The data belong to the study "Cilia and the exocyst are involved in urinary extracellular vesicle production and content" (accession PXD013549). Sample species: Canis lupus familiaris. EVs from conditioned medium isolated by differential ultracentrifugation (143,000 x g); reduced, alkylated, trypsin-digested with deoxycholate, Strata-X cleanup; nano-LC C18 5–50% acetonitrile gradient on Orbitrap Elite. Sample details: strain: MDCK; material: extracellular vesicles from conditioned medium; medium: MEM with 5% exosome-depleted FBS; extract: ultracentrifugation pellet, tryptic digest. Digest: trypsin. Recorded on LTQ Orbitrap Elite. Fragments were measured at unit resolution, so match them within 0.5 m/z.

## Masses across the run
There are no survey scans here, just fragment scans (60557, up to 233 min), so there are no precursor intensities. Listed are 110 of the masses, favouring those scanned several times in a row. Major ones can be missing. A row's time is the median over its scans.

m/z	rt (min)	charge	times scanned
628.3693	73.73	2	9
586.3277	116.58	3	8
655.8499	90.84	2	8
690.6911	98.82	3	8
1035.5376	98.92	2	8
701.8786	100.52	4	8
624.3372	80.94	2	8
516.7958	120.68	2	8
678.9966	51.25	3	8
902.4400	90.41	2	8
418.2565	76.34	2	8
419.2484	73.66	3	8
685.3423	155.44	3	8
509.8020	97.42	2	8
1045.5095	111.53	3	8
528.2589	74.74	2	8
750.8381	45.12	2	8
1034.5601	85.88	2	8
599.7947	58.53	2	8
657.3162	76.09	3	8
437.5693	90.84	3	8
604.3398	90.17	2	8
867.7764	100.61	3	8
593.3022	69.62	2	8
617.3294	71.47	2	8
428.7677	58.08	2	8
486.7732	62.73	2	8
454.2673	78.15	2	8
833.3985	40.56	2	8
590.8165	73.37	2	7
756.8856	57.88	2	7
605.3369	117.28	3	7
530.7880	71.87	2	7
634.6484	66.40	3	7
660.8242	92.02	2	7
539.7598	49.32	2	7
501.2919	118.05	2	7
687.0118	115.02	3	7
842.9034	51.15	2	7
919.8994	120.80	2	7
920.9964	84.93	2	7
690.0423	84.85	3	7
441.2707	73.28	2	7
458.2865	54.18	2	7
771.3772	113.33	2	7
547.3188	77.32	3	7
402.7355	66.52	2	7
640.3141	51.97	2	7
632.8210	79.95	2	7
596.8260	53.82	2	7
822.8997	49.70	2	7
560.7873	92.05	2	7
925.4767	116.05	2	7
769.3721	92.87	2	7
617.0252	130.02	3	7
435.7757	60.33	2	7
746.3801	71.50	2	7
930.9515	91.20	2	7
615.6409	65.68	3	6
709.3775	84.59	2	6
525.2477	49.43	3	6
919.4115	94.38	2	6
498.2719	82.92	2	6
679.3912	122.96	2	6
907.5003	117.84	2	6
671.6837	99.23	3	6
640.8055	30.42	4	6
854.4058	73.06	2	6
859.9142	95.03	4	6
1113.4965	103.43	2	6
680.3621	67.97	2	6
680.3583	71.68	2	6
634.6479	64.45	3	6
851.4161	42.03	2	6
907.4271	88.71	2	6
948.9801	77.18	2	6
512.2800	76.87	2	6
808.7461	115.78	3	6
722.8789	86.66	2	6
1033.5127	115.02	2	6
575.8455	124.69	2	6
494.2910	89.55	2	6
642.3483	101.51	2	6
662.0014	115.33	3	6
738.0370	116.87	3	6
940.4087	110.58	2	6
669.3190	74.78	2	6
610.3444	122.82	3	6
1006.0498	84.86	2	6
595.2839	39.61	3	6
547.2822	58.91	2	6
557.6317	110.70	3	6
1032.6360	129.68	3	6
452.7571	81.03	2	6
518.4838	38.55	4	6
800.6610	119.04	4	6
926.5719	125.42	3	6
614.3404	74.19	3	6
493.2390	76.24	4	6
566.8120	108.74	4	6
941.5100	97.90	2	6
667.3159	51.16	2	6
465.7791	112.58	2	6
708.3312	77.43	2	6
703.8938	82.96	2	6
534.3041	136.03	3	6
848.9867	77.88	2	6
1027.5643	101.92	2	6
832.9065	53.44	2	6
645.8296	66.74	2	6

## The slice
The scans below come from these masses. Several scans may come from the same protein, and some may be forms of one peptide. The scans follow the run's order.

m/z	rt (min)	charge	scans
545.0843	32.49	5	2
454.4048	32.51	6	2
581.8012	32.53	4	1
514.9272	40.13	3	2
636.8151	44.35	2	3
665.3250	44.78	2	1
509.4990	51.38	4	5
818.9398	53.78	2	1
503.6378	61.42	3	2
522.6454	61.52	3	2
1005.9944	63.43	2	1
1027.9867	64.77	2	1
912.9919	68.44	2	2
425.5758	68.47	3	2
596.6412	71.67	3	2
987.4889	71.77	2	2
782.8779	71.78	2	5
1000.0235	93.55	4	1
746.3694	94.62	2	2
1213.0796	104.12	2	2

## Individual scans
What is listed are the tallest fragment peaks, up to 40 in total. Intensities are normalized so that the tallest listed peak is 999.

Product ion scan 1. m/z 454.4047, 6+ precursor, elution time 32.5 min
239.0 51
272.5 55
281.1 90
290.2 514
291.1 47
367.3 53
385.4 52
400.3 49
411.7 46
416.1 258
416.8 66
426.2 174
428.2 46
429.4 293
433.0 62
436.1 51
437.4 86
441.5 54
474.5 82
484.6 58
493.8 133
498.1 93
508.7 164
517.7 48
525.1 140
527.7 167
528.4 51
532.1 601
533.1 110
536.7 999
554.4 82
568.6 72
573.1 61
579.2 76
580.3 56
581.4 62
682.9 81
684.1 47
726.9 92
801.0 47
Candidate: THKPDPGLSQHTSSRPPEPQKGPSR (0.99)
Source protein: Tight junction protein 2 (TJP2, Q95168)
What each peak is: b2 = 239.0, b5^2 = 290.2, y7^2 = 385.4, y4 = 416.1, y14^3 = 508.7, y15^3 = 554.4, b5 = 579.2, y19^3 = 682.9, b20^3 = 726.9

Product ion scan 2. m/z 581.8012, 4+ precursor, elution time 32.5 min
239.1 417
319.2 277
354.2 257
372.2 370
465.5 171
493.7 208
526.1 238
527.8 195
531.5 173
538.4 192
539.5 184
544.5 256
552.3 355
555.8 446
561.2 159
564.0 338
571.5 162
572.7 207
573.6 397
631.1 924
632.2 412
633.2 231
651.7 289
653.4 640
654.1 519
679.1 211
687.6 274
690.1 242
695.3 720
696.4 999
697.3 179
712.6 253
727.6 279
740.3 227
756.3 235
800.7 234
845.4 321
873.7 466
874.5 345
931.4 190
Candidate: THKPDPGLSQHTSSRPPEPQK (0.99)
Source protein: Tight junction protein 2 (TJP2, Q95168)
What each peak is: b2 = 239.1, y3-H2O = 354.2, y3 = 372.2, y13^3 = 493.7, b10^2 or y14^3 = 531.5, b5-H2O = 561.2, y10^2 = 564.0, y18^3 = 653.4, y6 = 695.3, y12^2 = 696.4, y13^2 = 740.3, y16^2 = 873.7, y17^2 = 931.4

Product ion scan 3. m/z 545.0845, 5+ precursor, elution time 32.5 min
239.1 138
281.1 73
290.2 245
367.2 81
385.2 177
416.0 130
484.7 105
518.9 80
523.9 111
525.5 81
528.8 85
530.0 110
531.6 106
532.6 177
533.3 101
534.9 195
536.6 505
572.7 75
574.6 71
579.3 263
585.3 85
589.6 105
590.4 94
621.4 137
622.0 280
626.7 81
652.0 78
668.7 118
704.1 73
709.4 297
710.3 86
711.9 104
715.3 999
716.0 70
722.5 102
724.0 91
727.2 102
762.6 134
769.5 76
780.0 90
Same neutral mass as scan 1, in a different charge state and at about the same time. The peaks in common include that scan's b2, b5 and b5^2.
Candidate: THKPDPGLSQHTSSRPPEPQKGPSR (0.90)
Source protein: Tight junction protein 2 (TJP2, Q95168)
What each peak is: b2 = 239.1, b5^2 = 290.2, b3 or b7^2 = 367.2, b10^2 = 531.6, b5 = 579.3, b18^3 = 652.0, y12^2 = 668.7, y13^2 = 711.9, y20^3 or b7-H2O = 715.3, y14^2 = 762.6, y7 = 769.5

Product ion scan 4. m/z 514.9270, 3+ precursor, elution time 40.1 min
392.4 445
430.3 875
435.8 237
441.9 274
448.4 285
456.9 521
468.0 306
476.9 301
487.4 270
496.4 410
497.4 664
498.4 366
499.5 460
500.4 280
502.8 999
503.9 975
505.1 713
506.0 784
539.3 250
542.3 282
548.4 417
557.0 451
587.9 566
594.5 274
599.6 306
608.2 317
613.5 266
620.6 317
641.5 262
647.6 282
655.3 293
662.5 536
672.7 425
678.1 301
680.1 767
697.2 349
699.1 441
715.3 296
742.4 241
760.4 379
Candidate: NRGVDLQENSPASR (0.90)
Source protein: Ras-related protein Rab-5C (RAB5C, P51147)
What each peak is: b7^2 = 392.4, y4 = 430.3, y8-H2O^2 = 435.8, b8^2 = 456.9, b5 = 542.3, y11^2 = 608.2, b12^2 = 641.5, b6 = 655.3, y13^2 = 715.3, y7 = 760.4

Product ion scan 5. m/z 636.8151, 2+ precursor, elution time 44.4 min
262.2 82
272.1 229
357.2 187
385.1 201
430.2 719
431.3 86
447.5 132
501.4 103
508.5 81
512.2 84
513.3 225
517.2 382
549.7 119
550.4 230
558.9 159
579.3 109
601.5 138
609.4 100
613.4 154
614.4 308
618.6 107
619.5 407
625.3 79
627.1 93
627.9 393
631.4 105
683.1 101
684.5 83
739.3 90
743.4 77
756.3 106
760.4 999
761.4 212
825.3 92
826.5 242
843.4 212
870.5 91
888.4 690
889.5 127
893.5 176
Against scan 4, the neutral mass is about 270.14 Da lighter. Shared peaks include that scan's y4 and y7. Moved by the same mass: scan 4's b5 to 272.1 (b3 here), b6 to 385.1 (b4 here).
Candidate: GVDLQENSPASR (0.99)
Source protein: Ras-related protein Rab-5C (RAB5C, P51147)
What each peak is: y2 = 262.2, b3 = 272.1, a4 = 357.2, b4 = 385.1, y4 = 430.2, y4 M+1 = 431.3, y9^2 = 501.4, b5 = 513.3, y5 = 517.2, y10^2 = 558.9, b6-NH3 = 625.3, parent-H2O^2 = 627.9, y6 = 631.4, b7-NH3 = 739.3, y7-NH3 = 743.4, b7 = 756.3, y7 = 760.4, y7 M+1 = 761.4, b8-H2O = 825.3, b8 = 843.4, y8 = 888.4, y8 M+1 = 889.5

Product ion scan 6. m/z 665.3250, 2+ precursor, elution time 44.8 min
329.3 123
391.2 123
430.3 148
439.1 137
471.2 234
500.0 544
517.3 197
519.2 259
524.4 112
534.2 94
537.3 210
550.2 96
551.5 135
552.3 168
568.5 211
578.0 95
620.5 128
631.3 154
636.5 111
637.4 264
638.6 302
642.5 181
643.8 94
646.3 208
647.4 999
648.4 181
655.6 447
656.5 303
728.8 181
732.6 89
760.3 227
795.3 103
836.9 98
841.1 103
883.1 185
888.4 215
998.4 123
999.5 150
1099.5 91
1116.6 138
Relative to scan 5, this peptide measures about 57.02 Da heavier. Shared peaks include scan 5's y4, y5, y6, y7 and y8. Shifted by that mass: scan 5's b3 to 329.3.
Candidate: (+57.02)-GVDLQENSPASR (0.60) / another sequence or form (0.40)
Source protein: Ras-related protein Rab-5C (RAB5C, P51147), if the peptide is right
What each peak is: b3 = 329.3, y4 = 430.3, y5 = 517.3, b5-H2O = 552.3, y6 = 631.3, y7 = 760.3, b7-H2O = 795.3, y8 = 888.4, y10-NH3 = 1099.5, y10 = 1116.6

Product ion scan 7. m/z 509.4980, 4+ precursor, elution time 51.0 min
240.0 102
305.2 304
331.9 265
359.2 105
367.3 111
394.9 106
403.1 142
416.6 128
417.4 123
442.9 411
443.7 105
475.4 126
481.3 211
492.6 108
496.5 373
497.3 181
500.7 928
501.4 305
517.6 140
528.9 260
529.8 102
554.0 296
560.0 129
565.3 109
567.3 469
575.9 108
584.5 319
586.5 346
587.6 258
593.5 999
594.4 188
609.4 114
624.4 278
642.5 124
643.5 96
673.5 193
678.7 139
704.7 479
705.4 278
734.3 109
Candidate: (+57.02)-QQTQHAVEGDC(+57.02)DIHVLK (0.35) / QQTQH(+57.02)AVEGDC(+57.02)DIHVLK (0.30) / another sequence or form (0.35)
Source protein: Alpha-2-HS-glycoprotein (AHSG, P12763, Bos taurus), a common contaminant, if the peptide is right
What each peak is under the best match: y5^2 = 305.2, y3 = 359.2, y7^2 = 442.9, y4 = 496.5, y8^2 = 500.7, y9^2 = 528.9, b10-H2O^2 = 567.3, y10^2 = 593.5, y5 = 609.4, y12^2 = 678.7, b6-NH3 = 734.3

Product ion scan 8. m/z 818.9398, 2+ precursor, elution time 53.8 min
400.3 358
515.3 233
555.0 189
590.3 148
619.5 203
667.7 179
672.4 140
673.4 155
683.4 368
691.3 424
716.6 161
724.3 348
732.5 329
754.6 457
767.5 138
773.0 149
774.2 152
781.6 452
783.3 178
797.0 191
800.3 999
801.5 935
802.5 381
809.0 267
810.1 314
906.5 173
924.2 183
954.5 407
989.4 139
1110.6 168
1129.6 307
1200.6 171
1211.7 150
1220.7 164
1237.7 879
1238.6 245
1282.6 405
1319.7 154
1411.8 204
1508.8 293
Candidate: KPEATRPGGLTEPLNG (0.99)
Source protein: CKLF like MARVEL transmembrane domain containing 6 (CMTM6, F1PQS8)
What each peak is: y4 = 400.3, b11^2 = 555.0, b12^2 = 619.5, b6 = 683.4, b14^2 = 724.3, b15^2 = 781.6, y8 = 800.3, parent-H2O^2 = 810.1, y10 = 954.5, y11 = 1110.6, y12 = 1211.7, b12-NH3 = 1220.7, b12 = 1237.7, b12 M+1 = 1238.6, y13 = 1282.6, y14 = 1411.8, y15 = 1508.8

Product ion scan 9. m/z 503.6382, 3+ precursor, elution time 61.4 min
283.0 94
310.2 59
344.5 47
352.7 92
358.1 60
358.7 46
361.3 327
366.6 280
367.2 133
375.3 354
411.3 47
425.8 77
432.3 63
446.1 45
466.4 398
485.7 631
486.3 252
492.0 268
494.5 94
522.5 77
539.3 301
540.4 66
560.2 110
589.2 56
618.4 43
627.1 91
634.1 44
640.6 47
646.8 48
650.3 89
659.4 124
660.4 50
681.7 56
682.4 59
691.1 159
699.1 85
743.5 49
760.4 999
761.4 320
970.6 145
Candidate: KKPGQPITVQVWK (0.99)
Source protein: Calpain-5 (CAPN5, A0A8C0P1B0)
What each peak is: b7^2 = 375.3, b4 = 411.3, b8^2 = 425.8, y3 = 432.3, b9-H2O^2 = 466.4, y8^2 = 485.7, b5 or b10^2 = 539.3, y4 = 560.2, y11^2 = 627.1, y5 = 659.4, y5 M+1 = 660.4, y12^2 = 691.1, y6-NH3 = 743.5, y6 = 760.4, y6 M+1 = 761.4, y8 = 970.6

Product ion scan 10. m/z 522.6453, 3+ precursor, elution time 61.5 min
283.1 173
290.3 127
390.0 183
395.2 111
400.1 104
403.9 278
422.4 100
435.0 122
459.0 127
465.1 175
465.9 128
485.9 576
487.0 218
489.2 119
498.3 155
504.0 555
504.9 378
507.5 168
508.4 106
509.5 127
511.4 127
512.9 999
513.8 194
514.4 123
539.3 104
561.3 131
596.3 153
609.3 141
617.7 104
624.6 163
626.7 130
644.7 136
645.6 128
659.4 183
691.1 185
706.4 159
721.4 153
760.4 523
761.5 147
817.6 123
Candidate: (+57.02)-KKPGQPITVQVWK (0.40) / K(+57.02)KPGQPITVQVWK (0.35) / KK(+57.02)PGQPITVQVWK (0.10)
Source protein: Calpain-5 (CAPN5, A0A8C0P1B0)
What each peak is under the best match: b7^2 = 403.9, y8^2 = 485.9, b9^2 = 504.0, b5 = 596.3, y11^2 = 626.7, y5 = 659.4, y12^2 = 691.1, y6 = 760.4, y6 M+1 = 761.5

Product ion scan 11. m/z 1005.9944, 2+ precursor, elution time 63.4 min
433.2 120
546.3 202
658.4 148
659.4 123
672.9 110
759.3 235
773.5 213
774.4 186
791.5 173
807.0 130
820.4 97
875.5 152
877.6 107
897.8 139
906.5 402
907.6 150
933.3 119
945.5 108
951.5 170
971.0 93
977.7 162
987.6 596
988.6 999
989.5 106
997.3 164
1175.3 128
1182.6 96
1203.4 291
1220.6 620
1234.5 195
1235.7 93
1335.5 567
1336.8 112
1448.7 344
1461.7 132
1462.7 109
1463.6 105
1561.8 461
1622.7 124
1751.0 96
Candidate: QAHILLDC(+57.02)GEDNIC(+57.02)KPK (0.99)
Source protein: Integrin alpha-V (A0A8C0S2C7)
What each peak is: b4-NH3 = 433.2, b5-NH3 = 546.3, b6-H2O = 658.4, y6 = 759.3, b7-H2O = 773.5, b7 = 791.5, b14^2 = 820.4, y15^2 = 906.5, b16^2 or y16-H2O^2 = 933.3, b8 = 951.5, parent-H2O^2 = 997.3, y10 = 1220.6, b11-H2O = 1234.5, b11-H2O M+1 = 1235.7, y11 = 1335.5, y12 = 1448.7, b13-H2O = 1461.7, y13 = 1561.8, b14-NH3 = 1622.7

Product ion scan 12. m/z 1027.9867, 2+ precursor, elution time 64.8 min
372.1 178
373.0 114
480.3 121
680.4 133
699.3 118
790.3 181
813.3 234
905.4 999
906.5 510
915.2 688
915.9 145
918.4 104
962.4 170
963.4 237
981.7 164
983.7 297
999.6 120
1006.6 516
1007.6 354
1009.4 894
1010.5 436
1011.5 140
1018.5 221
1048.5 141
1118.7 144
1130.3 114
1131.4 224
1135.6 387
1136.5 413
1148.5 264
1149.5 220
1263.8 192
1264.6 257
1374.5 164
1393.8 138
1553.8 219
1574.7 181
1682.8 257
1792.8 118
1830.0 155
Candidate: SHFEC(+57.02)EKETPQ(+0.98)SLAFSR with an M+1 precursor (0.90)
Source protein: Tight junction protein 2 (TJP2, Q95168)
What each peak is: b3 = 372.1, y4 = 480.3, y6 = 680.4, b6 = 790.3, y8 = 906.5, y15^2 = 915.2, b7 = 918.4, parent-H2O^2 = 1018.5, b9-NH3 = 1131.4, y10 = 1136.5, b9 = 1148.5, b9 M+1 = 1149.5, y11 = 1264.6, b11 = 1374.5, y12 = 1393.8, y13 = 1553.8, b13 = 1574.7, y14 = 1682.8, b15 = 1792.8, y15 = 1830.0

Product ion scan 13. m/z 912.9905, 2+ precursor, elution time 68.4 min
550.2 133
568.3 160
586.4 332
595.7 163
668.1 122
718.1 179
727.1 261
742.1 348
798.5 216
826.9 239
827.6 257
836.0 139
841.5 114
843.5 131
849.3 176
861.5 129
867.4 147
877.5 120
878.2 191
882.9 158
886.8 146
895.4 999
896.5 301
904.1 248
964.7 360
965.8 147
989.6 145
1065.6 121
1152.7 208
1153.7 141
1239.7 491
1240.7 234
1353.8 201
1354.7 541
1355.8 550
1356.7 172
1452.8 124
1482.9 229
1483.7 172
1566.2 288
Candidate: ATGLKDSSTGANSYVIIK (0.99)
Source protein: Calpain-5 (CAPN5, A0A8C0P1B0)
What each peak is: b6-H2O = 568.3, b6 = 586.4, b15^2 = 727.1, y14^2 = 742.1, y15^2 = 798.5, b9-H2O = 843.5, b9 = 861.5, y17^2 = 877.5, parent-H2O^2 = 904.1, y9 = 964.7, y9 M+1 = 965.8, b11 = 989.6, y10 = 1065.6, y11 = 1152.7, y11 M+1 = 1153.7, y12 = 1239.7, y12 M+1 = 1240.7, b14 = 1353.8, y13 = 1354.7, y13 M+1 = 1355.8, b15 = 1452.8, y14 = 1482.9, y14 M+1 = 1483.7

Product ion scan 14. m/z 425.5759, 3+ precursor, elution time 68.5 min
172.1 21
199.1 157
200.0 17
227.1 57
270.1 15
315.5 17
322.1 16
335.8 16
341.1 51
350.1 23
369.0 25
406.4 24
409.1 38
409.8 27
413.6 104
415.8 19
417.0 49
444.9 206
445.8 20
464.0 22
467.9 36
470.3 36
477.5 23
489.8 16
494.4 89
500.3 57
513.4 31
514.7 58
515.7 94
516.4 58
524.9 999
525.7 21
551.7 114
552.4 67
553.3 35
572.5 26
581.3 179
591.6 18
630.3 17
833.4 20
Candidate: LINTSYLSVHK (0.99)
Source protein: Calpain-5 (CAPN5, A0A8C0P1B0)
What each peak is: a2 = 199.1, b2 = 227.1, b3 = 341.1, y8^2 = 467.9, y4 = 470.3, y9-H2O^2 = 515.7, y9^2 = 524.9, y10^2 = 581.3, y7 = 833.4

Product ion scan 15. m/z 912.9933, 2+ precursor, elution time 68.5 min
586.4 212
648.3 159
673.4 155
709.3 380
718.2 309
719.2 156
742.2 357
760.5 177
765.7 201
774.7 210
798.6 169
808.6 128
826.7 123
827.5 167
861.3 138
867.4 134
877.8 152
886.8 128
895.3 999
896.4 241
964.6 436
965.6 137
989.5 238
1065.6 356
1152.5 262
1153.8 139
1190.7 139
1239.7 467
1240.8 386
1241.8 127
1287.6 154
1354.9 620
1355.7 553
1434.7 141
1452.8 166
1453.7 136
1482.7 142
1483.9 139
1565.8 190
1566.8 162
Same precursor as scan 13 and at about the same time. The peaks in common include scan 13's y10, y11, y12, y13, y14, y14^2, y15^2 and y17^2.
Candidate: ATGLKDSSTGANSYVIIK (0.99)
Source protein: Calpain-5 (CAPN5, A0A8C0P1B0)
What each peak is: b6 = 586.4, b7 = 673.4, y14^2 = 742.2, b8 = 760.5, y15^2 = 798.6, y17^2 = 877.8, y9 = 964.6, y9 M+1 = 965.6, b11 = 989.5, y10 = 1065.6, y11 = 1152.5, b13 = 1190.7, y12 = 1239.7, y12 M+1 = 1240.8, y13 = 1354.9, y13 M+1 = 1355.7, b15-H2O = 1434.7, b15 = 1452.8, b15 M+1 = 1453.7, y14 = 1482.7, y14 M+1 = 1483.9, b16 = 1565.8, b16 M+1 = 1566.8

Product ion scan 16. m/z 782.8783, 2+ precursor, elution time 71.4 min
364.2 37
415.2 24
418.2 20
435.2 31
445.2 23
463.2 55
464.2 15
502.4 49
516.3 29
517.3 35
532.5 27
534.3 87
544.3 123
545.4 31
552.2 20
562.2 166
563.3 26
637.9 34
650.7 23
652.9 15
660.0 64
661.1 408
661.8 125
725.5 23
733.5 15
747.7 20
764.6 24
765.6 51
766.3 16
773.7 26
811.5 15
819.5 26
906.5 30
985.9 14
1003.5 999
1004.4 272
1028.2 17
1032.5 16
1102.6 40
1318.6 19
Candidate: VFTDVPSNC(+57.02)QELR (0.99)
Source protein: Calpain-5 (CAPN5, A0A8C0P1B0)
What each peak is: a4 = 435.2, b4-H2O = 445.2, b4 = 463.2, b4 M+1 = 464.2, y8^2 = 502.4, a5 = 534.3, b5-H2O = 544.3, b5 = 562.2, b5 M+1 = 563.3, y11^2 = 660.0, y6 = 819.5, y7 = 906.5, y8 = 1003.5, y8 M+1 = 1004.4, y9 = 1102.6

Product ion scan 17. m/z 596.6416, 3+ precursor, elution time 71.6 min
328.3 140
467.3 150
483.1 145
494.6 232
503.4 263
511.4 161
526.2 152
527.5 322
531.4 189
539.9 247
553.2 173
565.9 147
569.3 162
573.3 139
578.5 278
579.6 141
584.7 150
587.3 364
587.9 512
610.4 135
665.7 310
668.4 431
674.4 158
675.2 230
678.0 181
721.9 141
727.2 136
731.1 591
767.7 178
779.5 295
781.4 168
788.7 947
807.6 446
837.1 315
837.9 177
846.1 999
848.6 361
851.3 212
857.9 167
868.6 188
Candidate: PDDLQTLHTVHLQDR (0.99)
Source protein: Calpain-5 (CAPN5, A0A8C0P1B0)
What each peak is: b3 = 328.3, y8^2 = 503.4, b9^2 = 511.4, y13^3 = 526.2, y4 = 531.4, b5 = 569.3, y10^2 = 610.4, y5 = 668.4, y11^2 = 674.4, y12^2 = 731.1, y13^2 = 788.7, b14^2 = 807.6, y14^2 = 846.1, y7 = 868.6

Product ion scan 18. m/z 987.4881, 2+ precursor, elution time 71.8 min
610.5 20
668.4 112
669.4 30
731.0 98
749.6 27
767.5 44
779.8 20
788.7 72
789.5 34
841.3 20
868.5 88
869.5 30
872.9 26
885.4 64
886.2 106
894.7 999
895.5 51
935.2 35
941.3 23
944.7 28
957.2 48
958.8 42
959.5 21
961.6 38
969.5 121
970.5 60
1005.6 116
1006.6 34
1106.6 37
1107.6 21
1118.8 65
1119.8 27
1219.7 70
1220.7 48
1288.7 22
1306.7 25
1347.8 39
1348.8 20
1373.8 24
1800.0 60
Compared with scan 17, this peptide measures about 186.06 Da heavier. Recurring here: that scan's y5, y7, y10^2, y12^2 and y13^2.
Candidate: ADPDDLQTLHTVHLQDR (0.99)
Source protein: Calpain-5 (CAPN5, A0A8C0P1B0)
What each peak is: y10^2 = 610.5, y5 = 668.4, y5 M+1 = 669.4, y12^2 = 731.0, y6-H2O = 749.6, y6 = 767.5, y13^2 = 788.7, y7 = 868.5, y7 M+1 = 869.5, y15^2 = 894.7, b9 = 969.5, b9 M+1 = 970.5, y8 = 1005.6, y8 M+1 = 1006.6, b10 = 1106.6, b10 M+1 = 1107.6, y9 = 1118.8, y9 M+1 = 1119.8, y10 = 1219.7, y10 M+1 = 1220.7, b12-H2O = 1288.7, b12 = 1306.7, y11 = 1347.8, y11 M+1 = 1348.8, b16 = 1800.0

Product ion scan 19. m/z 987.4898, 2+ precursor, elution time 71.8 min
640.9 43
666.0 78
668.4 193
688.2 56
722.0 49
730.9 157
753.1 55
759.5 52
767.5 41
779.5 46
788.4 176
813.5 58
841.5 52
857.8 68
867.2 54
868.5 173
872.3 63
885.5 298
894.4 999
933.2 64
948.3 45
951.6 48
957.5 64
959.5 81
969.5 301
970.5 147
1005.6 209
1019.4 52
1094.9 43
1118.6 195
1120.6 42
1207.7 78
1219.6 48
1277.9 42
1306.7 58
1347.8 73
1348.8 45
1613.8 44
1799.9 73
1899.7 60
The same precursor as scan 18 and at about the same time. Shared peaks include that scan's y7, y8, y9, y10, y11, y12^2, y13^2 and y15^2.
Candidate: ADPDDLQTLHTVHLQDR (0.99)
Source protein: Calpain-5 (CAPN5, A0A8C0P1B0)
What each peak is: y5 = 668.4, y12-H2O^2 = 722.0, y12^2 = 730.9, y6 = 767.5, y13^2 = 788.4, y7 = 868.5, y15-H2O^2 = 885.5, y15^2 = 894.4, b9-H2O = 951.6, b9 = 969.5, b9 M+1 = 970.5, y8 = 1005.6, y9 = 1118.6, b11 = 1207.7, y10 = 1219.6, b12 = 1306.7, y11 = 1347.8, y11 M+1 = 1348.8, b16 = 1799.9

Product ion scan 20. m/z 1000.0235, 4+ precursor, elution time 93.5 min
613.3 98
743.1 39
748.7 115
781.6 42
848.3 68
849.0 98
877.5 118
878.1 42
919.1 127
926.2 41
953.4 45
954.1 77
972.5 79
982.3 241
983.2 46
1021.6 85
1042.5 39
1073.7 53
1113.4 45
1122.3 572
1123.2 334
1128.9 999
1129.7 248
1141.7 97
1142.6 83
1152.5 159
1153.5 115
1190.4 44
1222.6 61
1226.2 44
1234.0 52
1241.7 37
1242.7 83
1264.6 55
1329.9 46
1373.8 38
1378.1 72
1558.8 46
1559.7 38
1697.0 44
Candidate: LADELAPPKPPLPEGEVPPPRPPPPEEKDEEFPEQK with an M+1 precursor (0.90)
Source protein: Vinculin (VCL, A0A8C0REK5)
What each peak is: b6 = 613.3, y19^3 = 748.7, y20^3 = 781.6, b17^2 = 877.5, y24^3 = 919.1, b18^2 = 926.2, y8 = 1021.6, y18^2 = 1073.7, y19^2 = 1122.3, y30^3 = 1128.9, b11 = 1129.7, y31^3 = 1152.5, b12 = 1242.7, y22^2 = 1264.6

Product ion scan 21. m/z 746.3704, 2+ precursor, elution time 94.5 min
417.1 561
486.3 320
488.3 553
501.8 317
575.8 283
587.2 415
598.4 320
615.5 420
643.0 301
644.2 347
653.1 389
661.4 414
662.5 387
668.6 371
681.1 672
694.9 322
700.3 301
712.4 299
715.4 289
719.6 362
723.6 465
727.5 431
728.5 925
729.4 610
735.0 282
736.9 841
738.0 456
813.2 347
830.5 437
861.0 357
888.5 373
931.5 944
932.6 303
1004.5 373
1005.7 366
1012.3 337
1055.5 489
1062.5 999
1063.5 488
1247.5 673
Candidate: MLGQMTDQVAELR (0.99)
Source protein: Vinculin (VCL, A0A8C0REK5)
What each peak is: y3 = 417.1, y4 = 488.3, y5 = 587.2, y12^2 = 681.1, y6 = 715.4, y7 = 830.5, y8 = 931.5, y8 M+1 = 932.6, b9 = 1004.5, y9 = 1062.5, y9 M+1 = 1063.5, y11 = 1247.5

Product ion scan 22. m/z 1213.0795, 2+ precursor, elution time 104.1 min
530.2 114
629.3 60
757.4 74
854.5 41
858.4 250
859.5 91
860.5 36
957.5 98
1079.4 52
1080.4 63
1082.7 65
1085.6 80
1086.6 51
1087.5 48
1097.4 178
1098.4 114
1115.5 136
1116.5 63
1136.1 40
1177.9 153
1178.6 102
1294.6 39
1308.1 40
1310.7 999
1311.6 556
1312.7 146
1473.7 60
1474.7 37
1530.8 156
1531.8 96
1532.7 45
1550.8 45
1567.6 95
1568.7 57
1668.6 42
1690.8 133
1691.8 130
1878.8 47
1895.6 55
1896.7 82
Candidate: TC(+57.02)WSSLC(+57.02)GYPQQVTQVQVQR (0.99)
Source protein: Calpain-5 (CAPN5, A0A8C0P1B0)
What each peak is: y4 = 530.2, y5 = 629.3, y6 = 757.4, y7 = 858.4, y7 M+1 = 859.5, y8 = 957.5, y18^2 = 1082.7, y9 = 1085.6, y9 M+1 = 1086.6, b9-H2O = 1097.4, b9-H2O M+1 = 1098.4, b9 = 1115.5, b9 M+1 = 1116.5, y11 = 1310.7, y11 M+1 = 1311.6, y12 = 1473.7, y12 M+1 = 1474.7, y13 = 1530.8, y13 M+1 = 1531.8, b13-NH3 = 1550.8, b13 = 1567.6, b13 M+1 = 1568.7, b14 = 1668.6, y14 = 1690.8, y14 M+1 = 1691.8, b16-NH3 = 1878.8

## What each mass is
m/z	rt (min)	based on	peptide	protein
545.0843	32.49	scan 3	THKPDPGLSQHTSSRPPEPQKGPSR	TJP2
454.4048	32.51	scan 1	THKPDPGLSQHTSSRPPEPQKGPSR	TJP2
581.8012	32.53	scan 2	THKPDPGLSQHTSSRPPEPQK	TJP2
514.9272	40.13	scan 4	NRGVDLQENSPASR	RAB5C
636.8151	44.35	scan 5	GVDLQENSPASR	RAB5C
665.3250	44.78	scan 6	(+57.02)-GVDLQENSPASR (uncertain)	RAB5C, if the peptide is right
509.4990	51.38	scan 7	(+57.02)-QQTQHAVEGDC(+57.02)DIHVLK (only a guess)	AHSG of Bos taurus, a contaminant, if the peptide is right
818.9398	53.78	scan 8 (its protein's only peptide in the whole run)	KPEATRPGGLTEPLNG	CMTM6 (rests on one peptide)
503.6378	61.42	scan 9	KKPGQPITVQVWK	CAPN5
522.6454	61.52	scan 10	(+57.02)-KKPGQPITVQVWK (site uncertain)	CAPN5
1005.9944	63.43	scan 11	QAHILLDC(+57.02)GEDNIC(+57.02)KPK	Integrin alpha-V (A0A8C0S2C7)
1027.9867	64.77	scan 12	SHFEC(+57.02)EKETPQ(+0.98)SLAFSR with an M+1 precursor	TJP2
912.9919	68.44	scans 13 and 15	ATGLKDSSTGANSYVIIK	CAPN5
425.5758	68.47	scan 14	LINTSYLSVHK	CAPN5
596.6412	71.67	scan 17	PDDLQTLHTVHLQDR	CAPN5
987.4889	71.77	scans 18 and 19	ADPDDLQTLHTVHLQDR	CAPN5
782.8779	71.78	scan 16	VFTDVPSNC(+57.02)QELR	CAPN5
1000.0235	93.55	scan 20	LADELAPPKPPLPEGEVPPPRPPPPEEKDEEFPEQK with an M+1 precursor	VCL
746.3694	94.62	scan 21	MLGQMTDQVAELR	VCL
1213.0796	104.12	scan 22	TC(+57.02)WSSLC(+57.02)GYPQQVTQVQVQR	CAPN5

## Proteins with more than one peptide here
- Scans 1, 2, 3 and 12: 3 peptides of Tight junction protein 2 (TJP2, Q95168). These scans cover residues 595-611 and 1108-1132 of its 1174 residues.
- Scans 4 and 5: 2 peptides of Ras-related protein Rab-5C (RAB5C, P51147). These scans cover residues 197-210 of its 216 residues. Scan 6 may belong here too.
- Scans 9, 10, 13, 14, 15, 16, 17, 18, 19 and 22: 7 peptides of Calpain-5 (CAPN5, A0A8C0P1B0). These scans cover residues 342-352, 487-499, 506-543, 571-583 and 599-615 of its 640 residues.
- Scans 20 and 21: 2 peptides of Vinculin (VCL, A0A8C0REK5). These scans cover residues 327-339 and 854-889 of its 1134 residues.